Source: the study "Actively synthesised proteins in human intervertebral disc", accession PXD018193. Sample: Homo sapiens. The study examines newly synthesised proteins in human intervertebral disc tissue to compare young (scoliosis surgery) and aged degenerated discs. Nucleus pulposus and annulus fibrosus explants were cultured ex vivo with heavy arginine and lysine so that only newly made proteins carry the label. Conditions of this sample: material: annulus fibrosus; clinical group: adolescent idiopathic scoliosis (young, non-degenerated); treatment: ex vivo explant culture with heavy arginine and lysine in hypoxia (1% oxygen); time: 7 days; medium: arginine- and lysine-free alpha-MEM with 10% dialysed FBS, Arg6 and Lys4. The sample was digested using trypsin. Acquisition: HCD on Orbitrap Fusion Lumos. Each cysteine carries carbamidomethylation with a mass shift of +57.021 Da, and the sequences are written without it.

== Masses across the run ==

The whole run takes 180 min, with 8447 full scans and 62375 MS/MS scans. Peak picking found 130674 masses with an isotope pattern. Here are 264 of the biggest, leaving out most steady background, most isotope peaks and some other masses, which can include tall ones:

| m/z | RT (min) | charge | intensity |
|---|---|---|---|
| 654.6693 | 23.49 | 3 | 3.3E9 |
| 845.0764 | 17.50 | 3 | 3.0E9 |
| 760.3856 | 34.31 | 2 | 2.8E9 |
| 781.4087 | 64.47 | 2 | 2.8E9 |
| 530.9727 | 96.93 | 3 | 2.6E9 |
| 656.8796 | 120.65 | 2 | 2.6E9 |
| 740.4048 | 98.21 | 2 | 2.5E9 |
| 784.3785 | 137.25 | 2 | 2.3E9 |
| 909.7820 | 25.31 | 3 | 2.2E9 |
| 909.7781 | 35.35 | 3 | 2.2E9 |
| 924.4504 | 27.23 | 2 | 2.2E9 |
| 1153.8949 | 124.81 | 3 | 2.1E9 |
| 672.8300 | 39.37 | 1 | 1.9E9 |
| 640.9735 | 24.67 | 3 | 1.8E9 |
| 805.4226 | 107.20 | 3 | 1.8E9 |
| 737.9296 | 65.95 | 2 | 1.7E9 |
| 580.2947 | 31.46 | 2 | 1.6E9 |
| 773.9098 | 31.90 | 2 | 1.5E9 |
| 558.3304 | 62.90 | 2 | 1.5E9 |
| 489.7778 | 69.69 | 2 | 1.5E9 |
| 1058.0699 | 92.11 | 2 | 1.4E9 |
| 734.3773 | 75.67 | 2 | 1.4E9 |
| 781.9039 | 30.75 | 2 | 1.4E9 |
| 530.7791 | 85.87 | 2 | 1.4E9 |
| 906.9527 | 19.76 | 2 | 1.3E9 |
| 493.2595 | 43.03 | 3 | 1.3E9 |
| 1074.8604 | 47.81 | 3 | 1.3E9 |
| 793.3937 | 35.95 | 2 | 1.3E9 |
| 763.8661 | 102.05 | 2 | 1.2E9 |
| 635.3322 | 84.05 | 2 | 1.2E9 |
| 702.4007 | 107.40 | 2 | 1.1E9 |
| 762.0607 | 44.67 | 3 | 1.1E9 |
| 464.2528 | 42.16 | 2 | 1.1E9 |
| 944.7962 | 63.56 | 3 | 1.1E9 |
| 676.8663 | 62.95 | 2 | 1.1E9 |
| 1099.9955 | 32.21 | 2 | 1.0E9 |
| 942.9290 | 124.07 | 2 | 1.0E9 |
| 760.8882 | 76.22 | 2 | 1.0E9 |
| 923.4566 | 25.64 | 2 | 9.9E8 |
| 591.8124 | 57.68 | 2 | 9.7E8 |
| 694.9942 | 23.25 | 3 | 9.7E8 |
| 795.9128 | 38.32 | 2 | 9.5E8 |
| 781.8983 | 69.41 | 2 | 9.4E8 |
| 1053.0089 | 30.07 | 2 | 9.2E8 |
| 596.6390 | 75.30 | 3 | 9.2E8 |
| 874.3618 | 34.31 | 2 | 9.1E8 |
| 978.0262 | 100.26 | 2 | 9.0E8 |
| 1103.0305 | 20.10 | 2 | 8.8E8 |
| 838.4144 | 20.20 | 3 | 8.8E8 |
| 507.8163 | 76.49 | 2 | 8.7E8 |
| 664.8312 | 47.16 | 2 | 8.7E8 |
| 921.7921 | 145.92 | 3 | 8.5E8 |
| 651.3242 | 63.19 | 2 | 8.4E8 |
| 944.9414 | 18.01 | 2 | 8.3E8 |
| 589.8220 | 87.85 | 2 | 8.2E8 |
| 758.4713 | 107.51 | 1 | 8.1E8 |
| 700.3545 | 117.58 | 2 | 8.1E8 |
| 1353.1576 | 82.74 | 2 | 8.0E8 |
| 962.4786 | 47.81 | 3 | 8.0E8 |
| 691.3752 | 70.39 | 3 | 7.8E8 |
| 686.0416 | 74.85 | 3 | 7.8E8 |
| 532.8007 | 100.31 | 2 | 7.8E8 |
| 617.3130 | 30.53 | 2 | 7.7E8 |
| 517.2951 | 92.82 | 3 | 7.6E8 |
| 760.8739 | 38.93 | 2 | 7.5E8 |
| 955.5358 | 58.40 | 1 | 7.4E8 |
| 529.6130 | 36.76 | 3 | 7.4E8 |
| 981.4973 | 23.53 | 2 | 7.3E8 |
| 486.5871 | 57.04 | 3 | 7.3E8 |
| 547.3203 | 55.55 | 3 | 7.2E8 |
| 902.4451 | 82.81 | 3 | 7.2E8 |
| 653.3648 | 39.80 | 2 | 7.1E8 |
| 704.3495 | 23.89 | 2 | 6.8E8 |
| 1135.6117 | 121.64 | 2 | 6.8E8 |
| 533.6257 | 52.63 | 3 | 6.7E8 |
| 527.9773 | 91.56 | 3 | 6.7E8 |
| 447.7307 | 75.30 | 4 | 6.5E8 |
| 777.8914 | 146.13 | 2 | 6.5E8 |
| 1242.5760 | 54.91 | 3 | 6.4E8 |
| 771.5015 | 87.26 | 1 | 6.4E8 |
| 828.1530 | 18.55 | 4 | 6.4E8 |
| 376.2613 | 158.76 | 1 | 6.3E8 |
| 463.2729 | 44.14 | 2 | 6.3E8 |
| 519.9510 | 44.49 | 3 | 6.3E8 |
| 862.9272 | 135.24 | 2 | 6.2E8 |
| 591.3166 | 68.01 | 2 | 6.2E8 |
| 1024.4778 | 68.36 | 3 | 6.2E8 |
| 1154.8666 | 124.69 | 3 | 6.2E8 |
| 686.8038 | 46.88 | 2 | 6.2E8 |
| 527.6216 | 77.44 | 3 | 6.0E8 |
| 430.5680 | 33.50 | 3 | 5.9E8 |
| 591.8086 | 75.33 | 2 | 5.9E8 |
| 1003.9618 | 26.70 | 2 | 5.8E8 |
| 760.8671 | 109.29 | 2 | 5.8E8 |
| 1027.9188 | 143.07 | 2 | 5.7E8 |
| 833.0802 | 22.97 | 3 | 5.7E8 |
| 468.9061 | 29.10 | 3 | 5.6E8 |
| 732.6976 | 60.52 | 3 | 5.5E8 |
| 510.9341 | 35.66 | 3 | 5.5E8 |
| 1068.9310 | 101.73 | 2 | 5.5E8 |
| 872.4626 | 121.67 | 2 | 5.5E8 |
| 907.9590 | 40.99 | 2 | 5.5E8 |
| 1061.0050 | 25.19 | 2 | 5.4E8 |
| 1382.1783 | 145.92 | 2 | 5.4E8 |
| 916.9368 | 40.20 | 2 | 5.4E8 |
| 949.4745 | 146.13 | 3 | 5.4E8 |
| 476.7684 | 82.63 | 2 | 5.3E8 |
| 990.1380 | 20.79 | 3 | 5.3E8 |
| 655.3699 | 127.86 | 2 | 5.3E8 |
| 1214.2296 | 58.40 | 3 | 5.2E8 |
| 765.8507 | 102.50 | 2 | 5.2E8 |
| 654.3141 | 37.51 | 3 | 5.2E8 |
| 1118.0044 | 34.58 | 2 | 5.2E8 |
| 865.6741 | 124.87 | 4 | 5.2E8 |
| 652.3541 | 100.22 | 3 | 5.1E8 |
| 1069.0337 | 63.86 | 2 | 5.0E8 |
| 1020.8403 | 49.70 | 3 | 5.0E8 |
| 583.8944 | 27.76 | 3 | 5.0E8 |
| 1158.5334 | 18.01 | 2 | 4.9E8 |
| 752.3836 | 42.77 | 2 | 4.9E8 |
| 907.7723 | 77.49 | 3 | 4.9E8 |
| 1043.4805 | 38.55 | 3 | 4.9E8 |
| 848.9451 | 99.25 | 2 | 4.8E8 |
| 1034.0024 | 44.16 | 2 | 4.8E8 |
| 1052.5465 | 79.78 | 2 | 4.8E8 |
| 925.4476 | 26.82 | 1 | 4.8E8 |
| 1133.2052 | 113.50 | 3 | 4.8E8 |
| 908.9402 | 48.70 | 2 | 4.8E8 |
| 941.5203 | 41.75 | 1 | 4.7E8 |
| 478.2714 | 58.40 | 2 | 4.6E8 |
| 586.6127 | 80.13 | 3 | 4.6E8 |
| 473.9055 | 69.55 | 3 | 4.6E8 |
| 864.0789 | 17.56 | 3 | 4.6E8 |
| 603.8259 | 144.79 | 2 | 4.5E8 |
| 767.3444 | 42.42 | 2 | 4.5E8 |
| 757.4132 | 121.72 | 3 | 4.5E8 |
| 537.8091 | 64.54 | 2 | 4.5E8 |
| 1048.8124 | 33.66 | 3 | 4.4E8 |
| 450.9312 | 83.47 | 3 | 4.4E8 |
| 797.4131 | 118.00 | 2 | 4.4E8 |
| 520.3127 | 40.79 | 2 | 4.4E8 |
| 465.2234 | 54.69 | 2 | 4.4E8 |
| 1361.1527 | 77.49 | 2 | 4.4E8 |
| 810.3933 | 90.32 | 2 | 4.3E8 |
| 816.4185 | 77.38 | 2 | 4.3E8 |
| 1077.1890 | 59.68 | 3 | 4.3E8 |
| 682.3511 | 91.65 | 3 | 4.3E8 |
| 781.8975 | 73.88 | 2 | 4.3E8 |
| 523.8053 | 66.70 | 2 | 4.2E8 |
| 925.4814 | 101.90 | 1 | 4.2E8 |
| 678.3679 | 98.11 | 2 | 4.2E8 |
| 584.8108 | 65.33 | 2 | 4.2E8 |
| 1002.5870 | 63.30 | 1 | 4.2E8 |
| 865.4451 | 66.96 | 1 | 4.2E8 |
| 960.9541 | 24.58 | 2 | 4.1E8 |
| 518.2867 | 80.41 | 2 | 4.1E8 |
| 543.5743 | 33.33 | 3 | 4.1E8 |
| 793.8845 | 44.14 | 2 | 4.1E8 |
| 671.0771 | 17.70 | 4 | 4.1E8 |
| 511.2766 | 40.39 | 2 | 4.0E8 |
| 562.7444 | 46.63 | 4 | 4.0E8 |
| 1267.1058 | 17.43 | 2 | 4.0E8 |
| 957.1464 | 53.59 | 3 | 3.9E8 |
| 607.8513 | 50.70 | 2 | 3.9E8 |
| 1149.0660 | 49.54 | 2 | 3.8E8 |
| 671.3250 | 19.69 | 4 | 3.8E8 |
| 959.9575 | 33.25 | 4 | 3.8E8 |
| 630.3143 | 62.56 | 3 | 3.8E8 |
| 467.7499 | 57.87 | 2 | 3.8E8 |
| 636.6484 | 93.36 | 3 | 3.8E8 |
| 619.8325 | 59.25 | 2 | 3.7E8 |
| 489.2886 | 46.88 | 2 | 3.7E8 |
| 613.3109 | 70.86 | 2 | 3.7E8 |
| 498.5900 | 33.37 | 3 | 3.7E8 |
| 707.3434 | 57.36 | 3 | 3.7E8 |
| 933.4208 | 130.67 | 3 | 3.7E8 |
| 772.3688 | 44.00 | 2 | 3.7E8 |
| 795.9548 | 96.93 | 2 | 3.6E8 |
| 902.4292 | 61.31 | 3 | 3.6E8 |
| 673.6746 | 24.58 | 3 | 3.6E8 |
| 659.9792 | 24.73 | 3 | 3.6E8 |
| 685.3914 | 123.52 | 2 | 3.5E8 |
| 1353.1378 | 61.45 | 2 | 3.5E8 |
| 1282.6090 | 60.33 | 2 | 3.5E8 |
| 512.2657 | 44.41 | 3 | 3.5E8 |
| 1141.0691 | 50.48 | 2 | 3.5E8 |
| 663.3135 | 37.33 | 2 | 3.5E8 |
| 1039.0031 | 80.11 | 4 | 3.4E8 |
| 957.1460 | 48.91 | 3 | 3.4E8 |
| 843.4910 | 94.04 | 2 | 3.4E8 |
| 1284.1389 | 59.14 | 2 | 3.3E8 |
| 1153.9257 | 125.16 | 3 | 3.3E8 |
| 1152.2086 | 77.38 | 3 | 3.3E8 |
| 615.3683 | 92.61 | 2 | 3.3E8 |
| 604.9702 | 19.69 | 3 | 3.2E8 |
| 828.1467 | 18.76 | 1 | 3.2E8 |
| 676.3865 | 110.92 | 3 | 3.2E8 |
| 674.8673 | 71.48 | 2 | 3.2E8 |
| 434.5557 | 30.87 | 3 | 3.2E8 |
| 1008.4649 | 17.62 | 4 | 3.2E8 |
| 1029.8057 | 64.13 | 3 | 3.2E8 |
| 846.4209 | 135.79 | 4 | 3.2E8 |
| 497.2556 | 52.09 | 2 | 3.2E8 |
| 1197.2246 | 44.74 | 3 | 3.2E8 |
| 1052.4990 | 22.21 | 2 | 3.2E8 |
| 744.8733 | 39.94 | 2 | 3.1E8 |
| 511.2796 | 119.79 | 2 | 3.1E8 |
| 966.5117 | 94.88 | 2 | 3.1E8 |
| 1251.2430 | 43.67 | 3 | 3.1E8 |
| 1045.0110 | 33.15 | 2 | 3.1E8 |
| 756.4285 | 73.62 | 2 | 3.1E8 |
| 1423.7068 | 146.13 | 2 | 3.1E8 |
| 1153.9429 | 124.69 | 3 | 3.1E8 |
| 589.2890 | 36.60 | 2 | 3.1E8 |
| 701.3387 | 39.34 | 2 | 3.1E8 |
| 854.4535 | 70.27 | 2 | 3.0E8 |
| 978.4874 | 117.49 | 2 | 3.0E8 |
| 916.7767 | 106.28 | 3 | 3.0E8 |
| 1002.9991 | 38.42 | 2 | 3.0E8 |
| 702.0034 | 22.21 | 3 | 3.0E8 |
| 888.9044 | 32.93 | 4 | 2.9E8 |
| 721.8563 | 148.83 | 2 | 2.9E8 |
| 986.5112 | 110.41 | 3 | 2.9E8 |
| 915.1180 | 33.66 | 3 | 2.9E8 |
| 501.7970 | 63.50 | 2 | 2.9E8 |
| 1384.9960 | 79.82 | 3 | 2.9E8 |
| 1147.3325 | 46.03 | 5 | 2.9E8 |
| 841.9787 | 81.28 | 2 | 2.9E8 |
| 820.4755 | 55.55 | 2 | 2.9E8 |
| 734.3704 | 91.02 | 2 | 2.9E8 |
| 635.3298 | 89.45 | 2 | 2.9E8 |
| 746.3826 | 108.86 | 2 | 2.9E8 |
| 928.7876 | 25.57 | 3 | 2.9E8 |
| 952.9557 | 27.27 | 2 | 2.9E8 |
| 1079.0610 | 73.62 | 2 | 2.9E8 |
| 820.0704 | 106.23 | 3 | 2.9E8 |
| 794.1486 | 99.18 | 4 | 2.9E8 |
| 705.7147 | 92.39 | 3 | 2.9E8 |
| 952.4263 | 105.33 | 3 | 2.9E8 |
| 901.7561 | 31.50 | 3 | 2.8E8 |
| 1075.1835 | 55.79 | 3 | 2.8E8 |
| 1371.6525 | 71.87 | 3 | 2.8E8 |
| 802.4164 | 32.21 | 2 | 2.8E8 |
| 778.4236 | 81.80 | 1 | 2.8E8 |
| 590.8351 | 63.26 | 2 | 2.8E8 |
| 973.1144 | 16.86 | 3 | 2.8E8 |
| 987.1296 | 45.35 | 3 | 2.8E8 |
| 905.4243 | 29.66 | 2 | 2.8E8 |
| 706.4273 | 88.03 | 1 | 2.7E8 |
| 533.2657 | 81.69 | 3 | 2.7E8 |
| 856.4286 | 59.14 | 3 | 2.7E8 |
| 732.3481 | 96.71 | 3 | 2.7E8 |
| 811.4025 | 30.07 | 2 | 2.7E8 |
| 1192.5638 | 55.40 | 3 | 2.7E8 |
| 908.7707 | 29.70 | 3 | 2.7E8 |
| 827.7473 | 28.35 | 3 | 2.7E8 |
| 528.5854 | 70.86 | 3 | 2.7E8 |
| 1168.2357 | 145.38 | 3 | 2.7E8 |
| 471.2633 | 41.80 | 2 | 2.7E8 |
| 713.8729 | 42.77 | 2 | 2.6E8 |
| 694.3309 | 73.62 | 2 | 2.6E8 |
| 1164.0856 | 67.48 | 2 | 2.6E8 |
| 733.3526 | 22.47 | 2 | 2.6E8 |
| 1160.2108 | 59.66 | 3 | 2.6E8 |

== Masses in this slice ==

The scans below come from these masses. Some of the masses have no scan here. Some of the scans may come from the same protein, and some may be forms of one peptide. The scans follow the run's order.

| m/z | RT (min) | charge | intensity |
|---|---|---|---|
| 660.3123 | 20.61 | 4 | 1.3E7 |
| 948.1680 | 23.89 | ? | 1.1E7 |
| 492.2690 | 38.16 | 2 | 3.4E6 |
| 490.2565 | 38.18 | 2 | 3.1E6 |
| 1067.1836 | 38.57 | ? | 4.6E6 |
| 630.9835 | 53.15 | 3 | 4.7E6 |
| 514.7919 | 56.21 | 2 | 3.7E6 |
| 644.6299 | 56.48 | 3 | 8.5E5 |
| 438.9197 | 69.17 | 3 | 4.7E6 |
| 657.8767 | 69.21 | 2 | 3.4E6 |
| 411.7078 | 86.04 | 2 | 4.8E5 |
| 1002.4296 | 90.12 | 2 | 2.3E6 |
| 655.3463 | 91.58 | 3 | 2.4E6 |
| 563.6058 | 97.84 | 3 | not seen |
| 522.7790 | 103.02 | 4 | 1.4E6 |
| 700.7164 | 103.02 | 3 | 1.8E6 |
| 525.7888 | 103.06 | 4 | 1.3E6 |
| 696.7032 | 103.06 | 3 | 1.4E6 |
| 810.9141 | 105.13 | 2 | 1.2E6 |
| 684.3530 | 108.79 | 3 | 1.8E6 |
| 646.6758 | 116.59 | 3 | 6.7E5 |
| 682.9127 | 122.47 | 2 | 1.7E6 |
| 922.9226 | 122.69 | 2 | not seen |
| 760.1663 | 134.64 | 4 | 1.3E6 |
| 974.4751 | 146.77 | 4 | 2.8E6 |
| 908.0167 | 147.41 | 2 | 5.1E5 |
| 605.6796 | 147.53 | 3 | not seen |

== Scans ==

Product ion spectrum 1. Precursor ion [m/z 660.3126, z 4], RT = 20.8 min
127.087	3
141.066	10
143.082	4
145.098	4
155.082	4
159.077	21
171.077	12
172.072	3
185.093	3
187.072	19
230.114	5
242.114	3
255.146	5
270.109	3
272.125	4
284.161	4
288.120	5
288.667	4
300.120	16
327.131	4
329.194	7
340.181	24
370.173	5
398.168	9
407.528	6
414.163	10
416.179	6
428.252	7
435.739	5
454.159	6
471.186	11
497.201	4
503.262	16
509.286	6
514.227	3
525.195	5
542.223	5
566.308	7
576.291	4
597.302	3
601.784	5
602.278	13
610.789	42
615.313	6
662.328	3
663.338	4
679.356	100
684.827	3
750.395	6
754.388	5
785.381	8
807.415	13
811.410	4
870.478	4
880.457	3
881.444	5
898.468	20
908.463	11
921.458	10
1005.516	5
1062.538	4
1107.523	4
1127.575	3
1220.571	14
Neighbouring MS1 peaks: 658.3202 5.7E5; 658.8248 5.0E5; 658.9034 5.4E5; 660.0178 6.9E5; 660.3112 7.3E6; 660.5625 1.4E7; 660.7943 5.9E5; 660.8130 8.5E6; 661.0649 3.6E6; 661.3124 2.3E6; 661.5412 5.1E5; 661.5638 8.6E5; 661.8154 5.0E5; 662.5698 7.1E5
Fragment matches:
679.356 y7
340.181 y7^2
807.415 y9 +AG
908.463 y10 +T
370.173 b4
662.328 y7-NH3
255.146 a3
230.114 int(TAG)
242.114 int(PGS)
270.109 int(PDG)
Best match: QPGSHQHSEQQQVCVTAGTGAPDGR[Label:13C(6)]
P(correct): 25%
Could also be: none in contention
Source protein: Meiotic recombination protein REC114 (REC114, Q7Z4M0), if the peptide is right

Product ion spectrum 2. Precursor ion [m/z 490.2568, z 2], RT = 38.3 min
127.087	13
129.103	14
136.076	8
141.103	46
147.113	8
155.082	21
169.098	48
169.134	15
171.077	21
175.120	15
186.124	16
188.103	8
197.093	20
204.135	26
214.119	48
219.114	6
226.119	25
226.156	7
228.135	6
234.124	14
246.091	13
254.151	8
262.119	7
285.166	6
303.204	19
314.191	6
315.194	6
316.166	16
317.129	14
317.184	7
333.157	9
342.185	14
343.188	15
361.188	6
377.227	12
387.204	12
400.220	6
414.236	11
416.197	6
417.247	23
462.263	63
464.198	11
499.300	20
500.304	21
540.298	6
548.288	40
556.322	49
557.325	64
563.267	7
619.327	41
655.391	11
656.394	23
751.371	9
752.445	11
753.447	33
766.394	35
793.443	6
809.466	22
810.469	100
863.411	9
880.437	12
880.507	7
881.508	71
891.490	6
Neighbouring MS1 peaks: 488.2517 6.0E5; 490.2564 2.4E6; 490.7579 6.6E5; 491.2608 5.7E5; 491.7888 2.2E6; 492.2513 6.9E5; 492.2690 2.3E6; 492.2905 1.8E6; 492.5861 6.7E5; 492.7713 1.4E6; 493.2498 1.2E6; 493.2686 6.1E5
Fragment matches:
147.113 y1 +K
204.135 y2 +G
303.204 y3 +V
417.247 y4 +N
548.288 y5 +M
619.327 y6 +A
766.394 y7 +F
880.437 y8 +N
214.119 b2 +VN
361.188 b3 +F
563.267 b5 +AM
129.103 y1-H2O
400.220 y4-NH3
863.411 y8-NH3
197.093 b2-NH3
186.124 a2
317.129 int(AMN)
333.157 int(NFA)
416.197 int(AMNV)
464.198 int(NFAM)
Best match: VNFAMNVGK
P(correct): 99%
Could also be: none in contention
Source protein: Pyruvate kinase PKM (PKM, P14618)

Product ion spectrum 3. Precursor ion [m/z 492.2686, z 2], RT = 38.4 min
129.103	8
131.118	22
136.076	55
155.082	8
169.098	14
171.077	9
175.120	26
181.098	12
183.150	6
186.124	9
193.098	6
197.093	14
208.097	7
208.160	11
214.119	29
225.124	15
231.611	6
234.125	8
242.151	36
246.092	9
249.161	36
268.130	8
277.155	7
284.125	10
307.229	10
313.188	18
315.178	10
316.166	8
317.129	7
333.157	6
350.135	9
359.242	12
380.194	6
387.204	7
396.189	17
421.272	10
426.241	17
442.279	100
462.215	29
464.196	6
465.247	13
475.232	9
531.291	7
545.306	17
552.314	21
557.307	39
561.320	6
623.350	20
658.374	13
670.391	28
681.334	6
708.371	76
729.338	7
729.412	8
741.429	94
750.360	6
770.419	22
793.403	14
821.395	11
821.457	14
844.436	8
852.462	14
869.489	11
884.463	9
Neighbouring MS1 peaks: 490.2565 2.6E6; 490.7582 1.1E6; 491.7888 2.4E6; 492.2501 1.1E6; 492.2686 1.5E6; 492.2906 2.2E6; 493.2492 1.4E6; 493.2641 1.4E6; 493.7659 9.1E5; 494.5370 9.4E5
Compared with scan 2, the neutral mass is about 4.02 Da heavier. Shared peaks include scan 2's b2. Moved by the same mass: that scan's y2 to 208.160, y3 to 307.229, y4 to 421.272, y5 to 552.314, y6 to 623.350.
Fragment matches:
208.160 y2 +GK[Label:2H(4)]
307.229 y3 +V
421.272 y4 +N
552.314 y5 +M
623.350 y6 +A
770.419 y7 +F
884.463 y8 +N
214.119 b2 +VN
197.093 b2-NH3
186.124 a2
Best match: VNFAMNVGK[Label:2H(4)]
P(correct): 90%
Could also be: none in contention
Source protein: Pyruvate kinase PKM (PKM, P14618)

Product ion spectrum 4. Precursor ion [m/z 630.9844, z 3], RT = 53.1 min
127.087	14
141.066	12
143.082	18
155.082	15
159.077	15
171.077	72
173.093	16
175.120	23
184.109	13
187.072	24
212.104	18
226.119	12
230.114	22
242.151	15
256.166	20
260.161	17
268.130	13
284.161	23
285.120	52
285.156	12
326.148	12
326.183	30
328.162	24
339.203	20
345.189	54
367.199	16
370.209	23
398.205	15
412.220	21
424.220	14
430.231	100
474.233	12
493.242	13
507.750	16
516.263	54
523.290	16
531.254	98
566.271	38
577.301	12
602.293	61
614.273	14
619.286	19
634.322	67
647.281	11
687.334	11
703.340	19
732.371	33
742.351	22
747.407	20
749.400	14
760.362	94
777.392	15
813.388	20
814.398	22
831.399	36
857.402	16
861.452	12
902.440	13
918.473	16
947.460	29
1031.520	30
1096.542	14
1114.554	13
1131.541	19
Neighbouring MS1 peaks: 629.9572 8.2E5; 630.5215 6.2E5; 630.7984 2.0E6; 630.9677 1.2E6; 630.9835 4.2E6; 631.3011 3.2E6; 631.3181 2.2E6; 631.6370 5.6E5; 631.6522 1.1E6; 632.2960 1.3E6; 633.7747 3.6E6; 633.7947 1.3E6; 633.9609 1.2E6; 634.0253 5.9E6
Fragment matches: none
Best match: none found

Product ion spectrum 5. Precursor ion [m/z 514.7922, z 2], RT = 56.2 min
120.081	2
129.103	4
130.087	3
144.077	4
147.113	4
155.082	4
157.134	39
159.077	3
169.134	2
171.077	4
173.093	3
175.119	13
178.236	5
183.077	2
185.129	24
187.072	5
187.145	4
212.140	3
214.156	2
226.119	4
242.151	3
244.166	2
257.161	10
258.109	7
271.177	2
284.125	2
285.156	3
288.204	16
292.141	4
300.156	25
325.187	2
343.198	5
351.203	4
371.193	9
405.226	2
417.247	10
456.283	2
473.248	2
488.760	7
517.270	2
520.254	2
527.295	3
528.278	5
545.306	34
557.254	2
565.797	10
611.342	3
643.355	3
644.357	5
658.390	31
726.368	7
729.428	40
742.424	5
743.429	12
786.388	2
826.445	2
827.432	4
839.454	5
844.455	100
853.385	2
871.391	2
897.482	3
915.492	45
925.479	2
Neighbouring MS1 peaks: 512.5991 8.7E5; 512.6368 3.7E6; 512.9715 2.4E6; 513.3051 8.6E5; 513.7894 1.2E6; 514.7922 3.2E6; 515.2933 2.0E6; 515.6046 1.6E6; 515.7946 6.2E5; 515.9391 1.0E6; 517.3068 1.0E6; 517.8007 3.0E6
Fragment matches:
175.119 y1 +R
288.204 y2 +L
417.247 y3 +E
545.306 y4 +Q
658.390 y5 +L
729.428 y6 +A
844.455 y7 +D
915.492 y8 +A
185.129 b2 +LA
300.156 b3 +D
371.193 b4 +A
271.177 y2-NH3
527.295 y4-H2O
528.278 y4-NH3
826.445 y7-H2O
827.432 y7-NH3
897.482 y8-H2O
157.134 a2
343.198 a4
159.077 int(AD-CO)
187.072 int(AD)
214.156 int(LQ-CO)
242.151 int(LQ)
258.109 int(QE)
Best match: LADALQELR
P(correct): 99%
Could also be: none in contention
Source protein: Prelamin-A/C (LMNA, P02545)

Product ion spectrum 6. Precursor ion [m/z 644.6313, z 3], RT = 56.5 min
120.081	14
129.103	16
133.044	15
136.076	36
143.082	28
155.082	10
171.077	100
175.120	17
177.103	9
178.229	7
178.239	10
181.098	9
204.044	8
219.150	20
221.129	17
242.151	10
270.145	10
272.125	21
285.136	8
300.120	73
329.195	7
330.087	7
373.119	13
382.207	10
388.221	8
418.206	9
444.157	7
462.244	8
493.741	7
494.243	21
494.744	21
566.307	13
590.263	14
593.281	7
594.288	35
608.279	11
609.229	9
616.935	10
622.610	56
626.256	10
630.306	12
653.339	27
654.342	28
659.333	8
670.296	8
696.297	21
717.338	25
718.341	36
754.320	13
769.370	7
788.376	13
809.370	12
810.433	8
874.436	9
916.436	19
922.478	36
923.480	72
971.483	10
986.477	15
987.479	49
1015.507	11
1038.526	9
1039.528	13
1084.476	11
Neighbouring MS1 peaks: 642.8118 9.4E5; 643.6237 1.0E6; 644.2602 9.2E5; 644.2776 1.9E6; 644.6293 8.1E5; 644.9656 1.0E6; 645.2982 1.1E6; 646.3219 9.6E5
Fragment matches:
382.207 y3 +CAK[Label:2H(4)]
594.288 y5 +PD
754.320 y6 +C
659.333 b5
788.376 b6 +E
916.436 b7 +Q
1015.507 b8 +V
219.150 a2
120.081 Imm-F
133.044 Imm-C(cam)
136.076 Imm-Y
Best match: FVFHQEQVYCPDCAK[Label:2H(4)]
P(correct): 95%
Could also be: none in contention
Source protein: Isoform 1 of Four and a half LIM domains protein 1 (FHL1, Q13642-1) (or a close relative)

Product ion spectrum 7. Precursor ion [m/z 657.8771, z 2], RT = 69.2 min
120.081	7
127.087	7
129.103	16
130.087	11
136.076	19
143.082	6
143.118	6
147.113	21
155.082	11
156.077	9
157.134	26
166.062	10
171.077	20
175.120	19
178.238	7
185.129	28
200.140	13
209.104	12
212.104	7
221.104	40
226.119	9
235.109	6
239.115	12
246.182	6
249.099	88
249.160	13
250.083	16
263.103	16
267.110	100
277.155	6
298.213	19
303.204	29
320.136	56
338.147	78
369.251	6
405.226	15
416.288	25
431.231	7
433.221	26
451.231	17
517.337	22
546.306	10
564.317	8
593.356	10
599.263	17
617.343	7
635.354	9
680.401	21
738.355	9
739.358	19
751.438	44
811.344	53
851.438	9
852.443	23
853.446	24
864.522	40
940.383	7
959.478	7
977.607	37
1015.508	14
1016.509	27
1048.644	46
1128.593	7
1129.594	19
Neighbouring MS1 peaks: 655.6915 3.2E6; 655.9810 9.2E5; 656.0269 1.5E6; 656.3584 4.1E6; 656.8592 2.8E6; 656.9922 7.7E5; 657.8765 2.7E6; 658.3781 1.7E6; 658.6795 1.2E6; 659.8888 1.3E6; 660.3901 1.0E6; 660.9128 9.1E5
Fragment matches:
147.113 y1 +K
246.182 y2 +V
303.204 y3 +G
416.288 y4 +L
517.337 y5 +T
680.401 y6 +Y
751.438 y7 +A
864.522 y8 +L
977.607 y9 +L
1048.644 y10 +A
593.356 y11^2 +H
267.110 b2 +EH
338.147 b3 +A
451.231 b4 +L
564.317 b5 +L
635.354 b6 +A
129.103 y1-H2O
130.087 y1-NH3
249.099 b2-H2O
320.136 b3-H2O
433.221 b4-H2O
546.306 b5-H2O
617.343 b6-H2O
239.115 a2
157.134 int(AL-CO)
185.129 int(AL)
209.104 int(HA)
235.109 int(AY)
298.213 int(ALL)
369.251 int(ALLA)
136.076 Imm-Y
Best match: EHALLAYTLGVK
P(correct): 99%
Could also be: none in contention
Source protein: Elongation factor 1-alpha 1 (EEF1A1, P68104) (or a close relative)

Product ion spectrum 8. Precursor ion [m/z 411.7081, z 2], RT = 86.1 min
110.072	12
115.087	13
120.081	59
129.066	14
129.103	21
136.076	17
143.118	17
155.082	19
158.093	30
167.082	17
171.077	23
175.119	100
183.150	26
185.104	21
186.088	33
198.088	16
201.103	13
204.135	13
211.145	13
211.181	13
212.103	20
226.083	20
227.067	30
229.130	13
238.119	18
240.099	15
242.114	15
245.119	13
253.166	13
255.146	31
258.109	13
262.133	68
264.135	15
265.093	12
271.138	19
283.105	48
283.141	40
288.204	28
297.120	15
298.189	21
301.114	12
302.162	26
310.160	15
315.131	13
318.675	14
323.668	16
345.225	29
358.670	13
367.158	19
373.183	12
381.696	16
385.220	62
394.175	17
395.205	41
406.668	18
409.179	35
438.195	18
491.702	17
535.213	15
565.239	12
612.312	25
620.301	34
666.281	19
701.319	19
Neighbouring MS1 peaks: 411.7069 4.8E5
Fragment matches:
175.119 y1 +R
288.204 y2 +L
345.225 y3 +G
535.213 b5
158.093 y1-NH3
136.076 Imm-Y
Best match: YGEQGLR
P(correct): 45%
Could also be: GQYEGLR - 15%

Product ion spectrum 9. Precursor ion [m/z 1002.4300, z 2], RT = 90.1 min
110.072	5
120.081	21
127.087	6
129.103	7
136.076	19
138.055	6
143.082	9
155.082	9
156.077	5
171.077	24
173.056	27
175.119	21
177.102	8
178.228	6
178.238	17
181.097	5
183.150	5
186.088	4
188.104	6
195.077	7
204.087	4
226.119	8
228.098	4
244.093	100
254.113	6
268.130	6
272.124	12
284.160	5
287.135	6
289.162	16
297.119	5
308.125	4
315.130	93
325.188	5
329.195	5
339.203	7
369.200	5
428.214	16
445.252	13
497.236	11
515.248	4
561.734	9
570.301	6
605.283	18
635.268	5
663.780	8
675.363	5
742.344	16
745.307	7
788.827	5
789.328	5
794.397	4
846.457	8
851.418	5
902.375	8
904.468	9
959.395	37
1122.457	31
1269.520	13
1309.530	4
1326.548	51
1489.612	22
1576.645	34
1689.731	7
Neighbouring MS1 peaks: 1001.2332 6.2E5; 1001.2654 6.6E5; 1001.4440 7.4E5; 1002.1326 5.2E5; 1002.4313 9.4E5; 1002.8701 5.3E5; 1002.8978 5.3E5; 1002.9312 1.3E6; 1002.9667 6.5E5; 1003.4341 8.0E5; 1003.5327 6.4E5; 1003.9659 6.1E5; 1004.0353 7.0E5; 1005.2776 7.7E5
Fragment matches:
175.119 y1 +R
289.162 y3 +GG
445.252 y5 +GV
605.283 y6 +C
742.344 y7 +H
902.375 y8 +C
959.395 y9 +G
1122.457 y10 +Y
561.734 y10^2
1269.520 y11 +F
635.268 y11^2
1326.548 y12 +G
663.780 y12^2
1489.612 y13 +Y
745.307 y13^2
1576.645 y14 +S
788.827 y14^2
1689.731 y15 +L
173.056 b1 +[Carbamyl]-E
244.093 b2 +A
315.130 b3 +A
428.214 b4 +L
515.248 b5 +S
1309.530 y12-NH3
297.119 b3-H2O
497.236 b5-H2O
287.135 a3
143.082 int(AA)
308.125 int(SYG)
110.072 Imm-H
120.081 Imm-F
136.076 Imm-Y
789.328 y14^2 M+1
Best match: [Carbamyl]-EAALSYGFYGCHCGVGGR
P(correct): 90%
Could also be: none in contention
Source protein: Phospholipase A2, membrane associated (PLA2G2A, P14555)

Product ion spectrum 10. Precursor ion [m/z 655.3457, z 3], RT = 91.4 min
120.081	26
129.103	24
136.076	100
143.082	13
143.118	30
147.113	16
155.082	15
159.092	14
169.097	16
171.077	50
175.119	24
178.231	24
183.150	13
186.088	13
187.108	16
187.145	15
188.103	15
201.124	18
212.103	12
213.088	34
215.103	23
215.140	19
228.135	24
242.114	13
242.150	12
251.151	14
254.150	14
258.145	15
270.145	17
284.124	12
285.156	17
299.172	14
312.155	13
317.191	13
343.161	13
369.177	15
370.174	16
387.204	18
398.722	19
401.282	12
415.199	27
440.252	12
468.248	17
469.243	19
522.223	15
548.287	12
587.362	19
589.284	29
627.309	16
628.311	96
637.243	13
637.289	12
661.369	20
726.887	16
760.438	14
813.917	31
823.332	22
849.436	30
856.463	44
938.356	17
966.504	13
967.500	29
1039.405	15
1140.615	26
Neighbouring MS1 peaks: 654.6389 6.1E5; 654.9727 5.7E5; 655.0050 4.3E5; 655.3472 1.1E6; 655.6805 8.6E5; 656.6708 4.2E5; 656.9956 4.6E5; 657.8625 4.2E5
Fragment matches:
401.282 y3 +HLK[Label:2H(4)]
587.362 y4 +W
856.463 y7 +GPD
1140.615 y10 +GVQ
215.103 b2 +VD
966.504 y8-H2O
967.500 y8-NH3
187.108 a2
159.092 Imm-W
Best match: VDINAPDVGVQGPDWHLK[Label:2H(4)]
P(correct): 85%
Could also be: none in contention
Source protein: Neuroblast differentiation-associated protein AHNAK (AHNAK, Q09666)

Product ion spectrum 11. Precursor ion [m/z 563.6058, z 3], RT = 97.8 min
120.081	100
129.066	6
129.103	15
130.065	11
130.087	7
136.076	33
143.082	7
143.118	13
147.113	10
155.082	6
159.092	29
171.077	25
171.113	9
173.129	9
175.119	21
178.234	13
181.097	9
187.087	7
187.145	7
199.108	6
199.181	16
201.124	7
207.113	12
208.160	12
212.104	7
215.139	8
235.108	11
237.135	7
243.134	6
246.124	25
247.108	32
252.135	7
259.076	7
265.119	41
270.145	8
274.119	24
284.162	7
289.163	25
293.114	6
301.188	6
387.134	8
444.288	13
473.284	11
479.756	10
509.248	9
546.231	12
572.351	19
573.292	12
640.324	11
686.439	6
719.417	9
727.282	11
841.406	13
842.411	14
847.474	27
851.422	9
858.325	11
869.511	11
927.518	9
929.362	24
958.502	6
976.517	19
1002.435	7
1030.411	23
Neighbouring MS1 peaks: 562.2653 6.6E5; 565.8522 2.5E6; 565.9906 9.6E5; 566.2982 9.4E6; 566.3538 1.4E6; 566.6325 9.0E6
Fragment matches:
208.160 y2 +GK[Label:2H(4)]
444.288 y4 +HV
572.351 y5 +Q
719.417 y6 +F
847.474 y8 +GA
976.517 y9 +E
293.114 b2 +EY
958.502 y9-H2O
479.756 y9-H2O^2
573.292 y10-NH3^2
265.119 a2
120.081 Imm-F
136.076 Imm-Y
159.092 Imm-W
Best match: EYFSWEGAFQHVGK[Label:2H(4)]
P(correct): 99%
Could also be: none in contention
Source protein: Elongation factor 1-gamma (EEF1G, P26641)

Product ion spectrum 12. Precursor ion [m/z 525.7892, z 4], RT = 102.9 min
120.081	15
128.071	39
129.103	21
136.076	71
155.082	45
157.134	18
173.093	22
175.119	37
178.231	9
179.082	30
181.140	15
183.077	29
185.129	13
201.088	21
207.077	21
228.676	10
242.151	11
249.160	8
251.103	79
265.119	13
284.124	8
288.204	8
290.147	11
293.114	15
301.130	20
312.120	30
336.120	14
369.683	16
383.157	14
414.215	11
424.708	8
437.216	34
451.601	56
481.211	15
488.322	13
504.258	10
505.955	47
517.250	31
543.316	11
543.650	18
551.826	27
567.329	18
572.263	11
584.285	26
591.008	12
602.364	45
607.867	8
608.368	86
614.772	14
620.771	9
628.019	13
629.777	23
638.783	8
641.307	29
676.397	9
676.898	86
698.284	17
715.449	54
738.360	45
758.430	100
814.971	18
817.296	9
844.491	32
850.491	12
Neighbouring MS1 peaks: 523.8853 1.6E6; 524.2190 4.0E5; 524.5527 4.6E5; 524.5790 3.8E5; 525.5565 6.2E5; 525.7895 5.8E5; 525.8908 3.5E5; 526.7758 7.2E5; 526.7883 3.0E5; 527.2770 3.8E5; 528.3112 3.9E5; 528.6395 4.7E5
Fragment matches:
181.140 y1 +R[Label:13C(6)]
228.676 y3^2 +LR[Label:13C(6)]
551.826 y8^2
608.368 y9^2 +L
676.898 y10^2 +H
451.601 y10^3
758.430 y11^2 +Y
505.955 y11^3
814.971 y12^2 +I
543.650 y12^3
850.491 y13^2 +A
567.329 y13^3
591.008 y14^3 +A
201.088 b2 +EA
543.316 y8-NH3^2
183.077 b2-H2O
312.120 b3-H2O
383.157 b4-H2O
173.093 a2
157.134 int(AI-CO)
185.129 int(AI)
242.151 int(LQ)
301.130 int(YH)
414.215 int(IYH)
120.081 Imm-F
136.076 Imm-Y
Best match: EAEAAIYHLQLFEELR[Label:13C(6)]R[Label:13C(6)]
P(correct): 99%
Could also be: none in contention
Source protein: Pyruvate kinase PKM (PKM, P14618)

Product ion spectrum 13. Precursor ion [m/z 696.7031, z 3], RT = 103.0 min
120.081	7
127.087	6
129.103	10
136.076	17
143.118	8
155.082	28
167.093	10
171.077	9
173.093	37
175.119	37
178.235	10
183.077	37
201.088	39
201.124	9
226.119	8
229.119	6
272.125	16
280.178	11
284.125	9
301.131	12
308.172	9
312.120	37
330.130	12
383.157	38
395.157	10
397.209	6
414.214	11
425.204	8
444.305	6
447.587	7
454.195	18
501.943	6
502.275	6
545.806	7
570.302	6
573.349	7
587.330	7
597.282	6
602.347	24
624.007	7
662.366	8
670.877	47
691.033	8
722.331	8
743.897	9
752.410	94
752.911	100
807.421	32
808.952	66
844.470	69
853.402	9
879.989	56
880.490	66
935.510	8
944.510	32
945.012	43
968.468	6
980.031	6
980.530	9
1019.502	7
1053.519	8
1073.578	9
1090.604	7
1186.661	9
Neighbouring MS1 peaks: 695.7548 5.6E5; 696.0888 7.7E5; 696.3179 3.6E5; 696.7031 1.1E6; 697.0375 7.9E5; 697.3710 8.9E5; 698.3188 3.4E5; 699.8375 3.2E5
Against scan 12, the neutral mass is about 12.04 Da lighter. Shared peaks include that scan's b2. Shifted by that mass, divided by the ion's charge: scan 12's y8^2 to 545.806, y9^2 to 602.347, y10^2 to 670.877, y11^2 to 752.410, y12^2 to 808.952.
Fragment matches:
175.119 y1 +R
444.305 y3 +LR
573.349 y4 +E
1090.604 y8
545.806 y8^2
602.347 y9^2 +L
670.877 y10^2 +H
752.410 y11^2 +Y
808.952 y12^2 +I
844.470 y13^2 +A
879.989 y14^2 +A
944.510 y15^2 +E
980.031 y16^2 +A
201.088 b2 +EA
330.130 b3 +E
1073.578 y8-NH3
1186.661 y9-NH3
662.366 y10-NH3^2
743.897 y11-NH3^2
935.510 y15-H2O^2
183.077 b2-H2O
312.120 b3-H2O
383.157 b4-H2O
454.195 b5-H2O
173.093 a2
691.033 precursor-NH3^3
272.125 int(AEA)
301.131 int(YH)
414.214 int(IYH)
120.081 Imm-F
136.076 Imm-Y
752.911 y11^2 M+1
880.490 y14^2 M+1
945.012 y15^2 M+1
980.530 y16^2 M+1
Best match: EAEAAIYHLQLFEELRR
P(correct): 99%
Could also be: none in contention
Source protein: Pyruvate kinase PKM (PKM, P14618)

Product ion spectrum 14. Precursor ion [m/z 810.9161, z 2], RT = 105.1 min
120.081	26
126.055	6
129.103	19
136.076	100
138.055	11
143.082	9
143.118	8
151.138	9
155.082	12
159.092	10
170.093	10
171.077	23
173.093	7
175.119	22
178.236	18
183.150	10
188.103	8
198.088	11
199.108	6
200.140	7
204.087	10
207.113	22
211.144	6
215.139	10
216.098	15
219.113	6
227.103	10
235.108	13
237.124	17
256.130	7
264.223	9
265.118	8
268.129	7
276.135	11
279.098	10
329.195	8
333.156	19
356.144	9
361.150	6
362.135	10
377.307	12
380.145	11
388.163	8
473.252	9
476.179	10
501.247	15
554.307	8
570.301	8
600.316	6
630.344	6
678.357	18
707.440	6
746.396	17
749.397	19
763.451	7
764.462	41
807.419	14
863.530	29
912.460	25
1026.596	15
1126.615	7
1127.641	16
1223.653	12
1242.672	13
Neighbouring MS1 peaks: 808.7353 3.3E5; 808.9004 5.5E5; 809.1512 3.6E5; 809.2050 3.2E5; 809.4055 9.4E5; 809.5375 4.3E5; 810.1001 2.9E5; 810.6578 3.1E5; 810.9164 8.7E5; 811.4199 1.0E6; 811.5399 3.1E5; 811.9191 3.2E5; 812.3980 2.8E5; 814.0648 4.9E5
Fragment matches:
151.138 y1 +K[Label:2H(4)]
264.223 y2 +I
377.307 y3 +L
707.440 y6 +SGW
764.462 y7 +G
863.530 y8 +V
1026.596 y9 +Y
1127.641 y10 +T
1242.672 y11 +D
216.098 b3 +GGT
198.088 b3-H2O
361.150 b4-H2O
476.179 b5-H2O
188.103 a3
362.135 int(TYD-H2O)
380.145 int(TYD)
388.163 int(GSGW)
136.076 Imm-Y
159.092 Imm-W
Best match: GGTYDTYVGSGWLIK[Label:2H(4)]
P(correct): 99%
Could also be: none in contention
Source protein: Peptidyl-prolyl cis-trans isomerase FKBP10 (FKBP10, Q96AY3)

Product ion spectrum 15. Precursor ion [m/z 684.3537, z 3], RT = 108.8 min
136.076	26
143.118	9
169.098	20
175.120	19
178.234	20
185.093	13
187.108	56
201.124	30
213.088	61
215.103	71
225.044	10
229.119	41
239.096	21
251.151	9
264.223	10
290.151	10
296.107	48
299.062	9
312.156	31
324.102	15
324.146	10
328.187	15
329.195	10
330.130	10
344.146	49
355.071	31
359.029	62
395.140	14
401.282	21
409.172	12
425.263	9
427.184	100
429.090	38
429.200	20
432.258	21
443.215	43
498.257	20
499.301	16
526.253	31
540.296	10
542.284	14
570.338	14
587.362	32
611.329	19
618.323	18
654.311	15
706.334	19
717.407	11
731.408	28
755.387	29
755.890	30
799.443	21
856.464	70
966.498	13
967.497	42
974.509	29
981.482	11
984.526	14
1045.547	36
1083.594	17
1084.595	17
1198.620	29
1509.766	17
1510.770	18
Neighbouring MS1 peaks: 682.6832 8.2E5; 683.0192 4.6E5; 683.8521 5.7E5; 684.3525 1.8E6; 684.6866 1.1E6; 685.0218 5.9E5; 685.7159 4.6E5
Fragment matches:
264.223 y2 +LK[Label:2H(4)]
401.282 y3 +H
587.362 y4 +W
799.443 y6 +PD
856.464 y7 +G
984.526 y8 +Q
1083.594 y9 +V
1198.620 y10 +D
1509.766 y13 +PDV
755.387 y13^2
215.103 b2 +VD
328.187 b3 +I
443.215 b4 +D
542.284 b5 +V
570.338 y4-NH3
967.497 y8-NH3
187.108 a2
312.156 int(DVP)
330.130 int(DVD)
344.146 int(DID)
427.184 int(DVPD)
429.200 int(DVDV)
526.253 int(PDVDV)
654.311 int(PDVDVQ)
755.890 y13^2 M+1
1084.595 y9 M+1
1510.770 y13 M+1
Best match: VDIDVPDVDVQGPDWHLK[Label:2H(4)]
P(correct): 99%
Could also be: none in contention
Source protein: Neuroblast differentiation-associated protein AHNAK (AHNAK, Q09666)

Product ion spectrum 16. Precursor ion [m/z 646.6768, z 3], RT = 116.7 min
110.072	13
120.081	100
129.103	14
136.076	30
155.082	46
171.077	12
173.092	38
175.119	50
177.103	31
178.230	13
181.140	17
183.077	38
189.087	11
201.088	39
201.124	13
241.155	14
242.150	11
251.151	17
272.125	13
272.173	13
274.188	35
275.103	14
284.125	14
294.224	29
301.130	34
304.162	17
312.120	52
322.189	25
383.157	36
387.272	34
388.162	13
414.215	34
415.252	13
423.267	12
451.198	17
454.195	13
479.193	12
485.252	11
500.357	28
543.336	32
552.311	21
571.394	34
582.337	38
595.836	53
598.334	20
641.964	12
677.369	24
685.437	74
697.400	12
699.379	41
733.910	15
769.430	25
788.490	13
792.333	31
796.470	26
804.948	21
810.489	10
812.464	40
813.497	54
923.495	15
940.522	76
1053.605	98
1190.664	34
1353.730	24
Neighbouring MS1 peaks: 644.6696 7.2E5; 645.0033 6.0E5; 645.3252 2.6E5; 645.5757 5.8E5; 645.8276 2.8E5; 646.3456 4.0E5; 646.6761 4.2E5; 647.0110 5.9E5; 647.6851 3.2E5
Compared with scan 12, the neutral mass is about 162.12 Da lighter. Shared peaks include that scan's b2 and y1. Shifted by that mass, divided by the ion's charge: that scan's y10^2 to 595.836 (y9^2 here), y11^2 to 677.369 (y10^2 here), y12^2 to 733.910 (y11^2 here), y13^2 to 769.430 (y12^2 here).
Fragment matches:
181.140 y1 +R[Label:13C(6)]
294.224 y2 +L
423.267 y3 +E
552.311 y4 +E
699.379 y5 +F
812.464 y6 +L
940.522 y7 +Q
1053.605 y8 +L
1190.664 y9 +H
595.836 y9^2
1353.730 y10 +Y
677.369 y10^2
733.910 y11^2 +I
769.430 y12^2 +A
804.948 y13^2 +A
201.088 b2 +EA
923.495 y7-NH3
183.077 b2-H2O
312.120 b3-H2O
383.157 b4-H2O
454.195 b5-H2O
173.092 a2
242.150 int(LQ)
251.151 int(HL)
272.125 int(AEA)
301.130 int(YH)
414.215 int(IYH)
485.252 int(AIYH)
110.072 Imm-H
120.081 Imm-F
136.076 Imm-Y
Best match: EAEAAIYHLQLFEELR[Label:13C(6)]
P(correct): 99%
Could also be: none in contention
Source protein: Pyruvate kinase PKM (PKM, P14618)

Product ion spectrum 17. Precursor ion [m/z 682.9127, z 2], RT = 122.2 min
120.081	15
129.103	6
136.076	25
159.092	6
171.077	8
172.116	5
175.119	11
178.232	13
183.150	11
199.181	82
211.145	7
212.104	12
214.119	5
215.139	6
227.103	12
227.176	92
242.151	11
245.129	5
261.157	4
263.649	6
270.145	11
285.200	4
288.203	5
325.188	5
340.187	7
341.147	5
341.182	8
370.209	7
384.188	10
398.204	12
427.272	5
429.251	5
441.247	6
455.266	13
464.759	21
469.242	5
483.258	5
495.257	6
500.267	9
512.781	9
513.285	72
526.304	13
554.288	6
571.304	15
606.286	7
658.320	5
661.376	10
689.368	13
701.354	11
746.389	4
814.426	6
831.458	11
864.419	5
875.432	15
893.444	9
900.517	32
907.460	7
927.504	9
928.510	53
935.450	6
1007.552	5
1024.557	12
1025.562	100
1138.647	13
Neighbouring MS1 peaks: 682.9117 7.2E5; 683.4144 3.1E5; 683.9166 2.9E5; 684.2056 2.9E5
Fragment matches:
500.267 y4
571.304 y5 +A
831.458 y7 +FL
928.510 y8 +P
464.759 y8^2
1025.562 y9 +P
513.285 y9^2
1138.647 y10 +I
227.176 b2 +II
814.426 y7-NH3
1007.552 y9-H2O
199.181 a2
183.150 int(IP-CO)
211.145 int(IP)
245.129 int(PF)
429.251 int(PFLA)
455.266 int(IPPF)
495.257 int(FLAY)
526.304 int(PPFLA)
689.368 int(PPFLAY)
120.081 Imm-F
136.076 Imm-Y
Best match: IIIPPFLAYGEK[Label:2H(4)]
P(correct): 99%
Could also be: none in contention
Source protein: Peptidyl-prolyl cis-trans isomerase FKBP10 (FKBP10, Q96AY3)

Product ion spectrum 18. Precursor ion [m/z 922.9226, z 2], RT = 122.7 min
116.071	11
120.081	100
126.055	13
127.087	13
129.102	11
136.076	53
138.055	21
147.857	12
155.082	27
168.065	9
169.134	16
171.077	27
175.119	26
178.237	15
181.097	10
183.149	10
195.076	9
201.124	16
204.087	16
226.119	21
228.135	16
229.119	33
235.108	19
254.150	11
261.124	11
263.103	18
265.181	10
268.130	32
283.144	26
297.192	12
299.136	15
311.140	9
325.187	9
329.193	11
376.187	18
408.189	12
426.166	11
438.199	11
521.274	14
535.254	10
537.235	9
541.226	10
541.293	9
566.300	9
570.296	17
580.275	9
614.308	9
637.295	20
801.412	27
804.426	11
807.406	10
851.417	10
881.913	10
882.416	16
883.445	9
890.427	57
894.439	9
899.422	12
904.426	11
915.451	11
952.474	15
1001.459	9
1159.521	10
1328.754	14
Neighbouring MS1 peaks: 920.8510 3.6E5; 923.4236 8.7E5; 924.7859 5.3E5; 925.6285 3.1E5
Fragment matches:
265.181 y2 +NK[Label:2H(4)]
541.293 y4 +FE
801.412 y6 +PY
915.451 y7 +N
1159.521 y9 +DE
229.119 b2 +ID
376.187 b3 +F
201.124 a2
426.166 int(DFY)
537.235 int(PYFE)
120.081 Imm-F
136.076 Imm-Y
Best match: IDFYFDENPYFENK[Label:2H(4)]
P(correct): 90%
Could also be: none in contention
Source protein: Protein SET (SET, Q01105) (or a close relative)

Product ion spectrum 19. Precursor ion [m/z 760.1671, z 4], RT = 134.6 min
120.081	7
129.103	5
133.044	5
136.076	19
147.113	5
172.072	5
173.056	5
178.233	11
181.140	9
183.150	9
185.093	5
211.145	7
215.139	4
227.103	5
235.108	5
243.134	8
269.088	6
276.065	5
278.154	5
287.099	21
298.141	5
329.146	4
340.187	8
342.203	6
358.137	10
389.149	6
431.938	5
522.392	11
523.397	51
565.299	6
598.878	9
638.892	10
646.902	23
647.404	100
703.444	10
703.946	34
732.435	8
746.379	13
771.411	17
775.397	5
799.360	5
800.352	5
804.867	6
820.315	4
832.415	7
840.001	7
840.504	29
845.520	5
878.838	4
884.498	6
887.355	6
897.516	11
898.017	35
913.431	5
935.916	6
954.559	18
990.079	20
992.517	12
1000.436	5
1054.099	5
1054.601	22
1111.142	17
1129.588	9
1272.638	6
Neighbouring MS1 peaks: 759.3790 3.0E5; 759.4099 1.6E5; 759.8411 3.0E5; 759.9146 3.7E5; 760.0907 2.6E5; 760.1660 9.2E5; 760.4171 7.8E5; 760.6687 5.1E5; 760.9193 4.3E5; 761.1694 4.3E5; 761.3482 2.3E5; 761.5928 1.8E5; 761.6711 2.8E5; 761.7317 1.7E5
Fragment matches:
181.140 y1 +R[Label:13C(6)]
523.397 y4 +K[Label:2H(4)]PL
598.878 y10^2
647.404 y11^2 +P
431.938 y11^3
703.946 y12^2 +L
840.504 y14^2 +CI
898.017 y15^2 +D
954.559 y16^2 +L
990.079 y17^2 +A
1054.601 y18^2 +E
1111.142 y19^2 +L
173.056 b2 +DG
287.099 b3 +N
358.137 b4 +A
638.892 y11-NH3^2
269.088 b3-H2O
799.360 b9-H2O
913.431 b10-NH3
172.072 int(GN)
183.150 int(LP-CO)
211.145 int(LP)
215.139 int(TL)
243.134 int(LE)
276.065 int(DC)
389.149 int(LDC)
133.044 Imm-C(cam)
Best match: DGNASGTTLLEALDCILPPTR[Label:13C(6)]PTDK[Label:2H(4)]PLR[Label:13C(6)]
P(correct): 98%
Could also be: none in contention
Source protein: Elongation factor 1-alpha 1 (EEF1A1, P68104) (or a close relative)

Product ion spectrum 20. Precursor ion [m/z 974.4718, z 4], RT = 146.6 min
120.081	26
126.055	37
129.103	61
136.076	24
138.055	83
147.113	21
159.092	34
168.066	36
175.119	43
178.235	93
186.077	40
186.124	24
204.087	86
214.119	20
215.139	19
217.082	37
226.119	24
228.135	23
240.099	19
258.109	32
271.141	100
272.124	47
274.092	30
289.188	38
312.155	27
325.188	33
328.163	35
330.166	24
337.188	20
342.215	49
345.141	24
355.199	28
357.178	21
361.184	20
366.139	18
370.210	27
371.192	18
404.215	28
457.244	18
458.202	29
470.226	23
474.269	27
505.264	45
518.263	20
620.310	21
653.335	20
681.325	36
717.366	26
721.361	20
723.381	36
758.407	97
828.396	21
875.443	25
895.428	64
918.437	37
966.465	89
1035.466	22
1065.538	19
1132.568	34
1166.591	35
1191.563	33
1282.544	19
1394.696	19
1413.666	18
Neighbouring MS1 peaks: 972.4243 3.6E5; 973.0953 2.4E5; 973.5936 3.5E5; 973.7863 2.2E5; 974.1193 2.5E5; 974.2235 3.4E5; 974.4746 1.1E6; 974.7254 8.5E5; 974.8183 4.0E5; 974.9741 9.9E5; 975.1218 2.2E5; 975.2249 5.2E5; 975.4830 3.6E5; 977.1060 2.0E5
Fragment matches: none
Best match: unassigned

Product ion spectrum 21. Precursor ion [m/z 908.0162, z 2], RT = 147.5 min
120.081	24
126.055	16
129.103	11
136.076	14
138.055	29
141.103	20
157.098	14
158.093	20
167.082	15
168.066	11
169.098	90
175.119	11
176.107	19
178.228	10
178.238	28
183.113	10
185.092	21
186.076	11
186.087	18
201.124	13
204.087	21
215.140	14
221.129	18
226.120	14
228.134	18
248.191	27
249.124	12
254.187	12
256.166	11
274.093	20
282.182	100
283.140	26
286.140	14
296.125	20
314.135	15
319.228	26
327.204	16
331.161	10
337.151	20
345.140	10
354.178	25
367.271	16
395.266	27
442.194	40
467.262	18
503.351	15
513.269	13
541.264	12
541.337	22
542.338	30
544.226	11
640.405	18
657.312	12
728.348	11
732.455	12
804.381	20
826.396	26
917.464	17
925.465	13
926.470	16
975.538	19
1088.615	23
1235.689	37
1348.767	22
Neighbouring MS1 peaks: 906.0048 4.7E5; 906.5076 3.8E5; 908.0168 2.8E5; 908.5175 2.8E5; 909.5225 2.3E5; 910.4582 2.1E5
Fragment matches:
248.191 y2 +PK[Label:2H(4)]
319.228 y3 +A
503.351 y5 +AI
975.538 y9
1088.615 y10 +I
1235.689 y11 +F
1348.767 y12 +I
186.087 b2 +NA
283.140 b3 +P
354.178 b4 +A
467.262 b5 +I
337.151 b4-NH3
158.093 a2
256.166 int(AIA)
282.182 int(PAI)
395.266 int(PAII)
542.338 int(PAIIF)
120.081 Imm-F
Best match: NAPAIIFIDELDAIAPK[Label:2H(4)]
P(correct): 99%
Could also be: none in contention
Source protein: Transitional endoplasmic reticulum ATPase (VCP, P55072)

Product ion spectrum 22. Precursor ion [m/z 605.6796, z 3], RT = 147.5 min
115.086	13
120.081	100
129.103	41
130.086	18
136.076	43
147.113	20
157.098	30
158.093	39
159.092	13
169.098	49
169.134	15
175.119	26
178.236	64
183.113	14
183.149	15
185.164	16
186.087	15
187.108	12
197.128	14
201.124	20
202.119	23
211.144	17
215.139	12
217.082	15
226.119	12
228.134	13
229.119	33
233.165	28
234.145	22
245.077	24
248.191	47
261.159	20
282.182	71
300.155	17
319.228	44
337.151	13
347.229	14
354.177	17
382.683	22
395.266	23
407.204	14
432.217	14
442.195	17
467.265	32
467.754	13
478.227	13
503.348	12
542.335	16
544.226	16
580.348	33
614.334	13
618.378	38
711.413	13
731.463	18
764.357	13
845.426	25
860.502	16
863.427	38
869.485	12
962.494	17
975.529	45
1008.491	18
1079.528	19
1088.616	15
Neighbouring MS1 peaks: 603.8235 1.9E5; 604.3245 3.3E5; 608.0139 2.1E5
Same neutral mass as scan 21, at another charge and at about the same time. Recurring here: scan 21's b2, b4, b5, y2, y3, y5, y9 and y10.
Fragment matches:
248.191 y2 +PK[Label:2H(4)]
319.228 y3 +A
503.348 y5 +AI
618.378 y6 +D
731.463 y7 +L
860.502 y8 +E
975.529 y9 +D
1088.616 y10 +I
186.087 b2 +NA
354.177 b4 +PA
467.265 b5 +I
580.348 b6 +I
337.151 b4-NH3
158.093 a2
282.182 int(PAI)
300.155 int(LDA)
395.266 int(PAII)
542.335 int(PAIIF)
120.081 Imm-F
Best match: NAPAIIFIDELDAIAPK[Label:2H(4)]
P(correct): 99%
Could also be: none in contention
Source protein: Transitional endoplasmic reticulum ATPase (VCP, P55072)

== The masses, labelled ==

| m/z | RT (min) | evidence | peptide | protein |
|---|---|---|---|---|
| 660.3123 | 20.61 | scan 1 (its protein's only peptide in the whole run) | QPGSHQHSEQQQVCVTAGTGAPDGR[Label:13C(6)] (only a guess) | REC114, if the peptide is right (rests on one peptide) |
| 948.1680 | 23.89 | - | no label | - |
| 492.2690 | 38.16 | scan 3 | VNFAMNVGK[Label:2H(4)] | PKM |
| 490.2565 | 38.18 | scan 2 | VNFAMNVGK | PKM |
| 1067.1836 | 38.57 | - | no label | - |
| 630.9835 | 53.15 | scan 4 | no label | - |
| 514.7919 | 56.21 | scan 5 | LADALQELR | LMNA |
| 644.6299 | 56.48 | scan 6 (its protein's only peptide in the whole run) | FVFHQEQVYCPDCAK[Label:2H(4)] | FHL1 (or a close relative) (rests on one peptide) |
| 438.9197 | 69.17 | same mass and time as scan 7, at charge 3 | EHALLAYTLGVK | EEF1A1 (or a close relative) |
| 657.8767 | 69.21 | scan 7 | EHALLAYTLGVK | EEF1A1 (or a close relative) |
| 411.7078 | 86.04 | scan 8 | YGEQGLR (only a guess) | - |
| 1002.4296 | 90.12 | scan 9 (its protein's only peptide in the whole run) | [Carbamyl]-EAALSYGFYGCHCGVGGR | PLA2G2A (rests on one peptide) |
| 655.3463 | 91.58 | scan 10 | VDINAPDVGVQGPDWHLK[Label:2H(4)] | AHNAK |
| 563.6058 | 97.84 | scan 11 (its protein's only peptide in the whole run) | EYFSWEGAFQHVGK[Label:2H(4)] | EEF1G (rests on one peptide) |
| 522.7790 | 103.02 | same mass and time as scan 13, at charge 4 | EAEAAIYHLQLFEELRR | PKM |
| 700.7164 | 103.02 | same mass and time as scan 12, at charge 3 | EAEAAIYHLQLFEELR[Label:13C(6)]R[Label:13C(6)] | PKM |
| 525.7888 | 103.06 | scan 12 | EAEAAIYHLQLFEELR[Label:13C(6)]R[Label:13C(6)] | PKM |
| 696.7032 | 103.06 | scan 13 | EAEAAIYHLQLFEELRR | PKM |
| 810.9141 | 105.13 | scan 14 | GGTYDTYVGSGWLIK[Label:2H(4)] | FKBP10 |
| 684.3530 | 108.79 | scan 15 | VDIDVPDVDVQGPDWHLK[Label:2H(4)] | AHNAK |
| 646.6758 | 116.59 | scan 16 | EAEAAIYHLQLFEELR[Label:13C(6)] | PKM |
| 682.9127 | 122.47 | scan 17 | IIIPPFLAYGEK[Label:2H(4)] | FKBP10 |
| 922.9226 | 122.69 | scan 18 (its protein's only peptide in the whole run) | IDFYFDENPYFENK[Label:2H(4)] | SET (or a close relative) (rests on one peptide) |
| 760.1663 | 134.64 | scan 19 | DGNASGTTLLEALDCILPPTR[Label:13C(6)]PTDK[Label:2H(4)]PLR[Label:13C(6)] | EEF1A1 (or a close relative) |
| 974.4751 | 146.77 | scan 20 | no label | - |
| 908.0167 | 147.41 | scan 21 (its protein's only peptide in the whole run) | NAPAIIFIDELDAIAPK[Label:2H(4)] | VCP (rests on one peptide) |
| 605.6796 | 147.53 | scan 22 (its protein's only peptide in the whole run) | NAPAIIFIDELDAIAPK[Label:2H(4)] | VCP (rests on one peptide) |

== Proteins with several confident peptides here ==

- Scans 2, 3, 12, 13 and 16: 3 peptides of Pyruvate kinase PKM (PKM, P14618). These scans cover residues 384-400 and 490-498 of its 531 residues.
- Scans 7 and 19: 2 peptides of Elongation factor 1-alpha 1 (EEF1A1, P68104). These scans cover residues 135-146 and 220-247 of its 462 residues. Each could also come from a close relative.
- Scans 10 and 15: 2 peptides of Neuroblast differentiation-associated protein AHNAK (AHNAK, Q09666). These scans cover residues 2620-2637 and 4170-4187 of its 5890 residues.
- Scans 14 and 17: 2 peptides of Peptidyl-prolyl cis-trans isomerase FKBP10 (FKBP10, Q96AY3). These scans cover residues 198-212 and 229-240 of its 582 residues.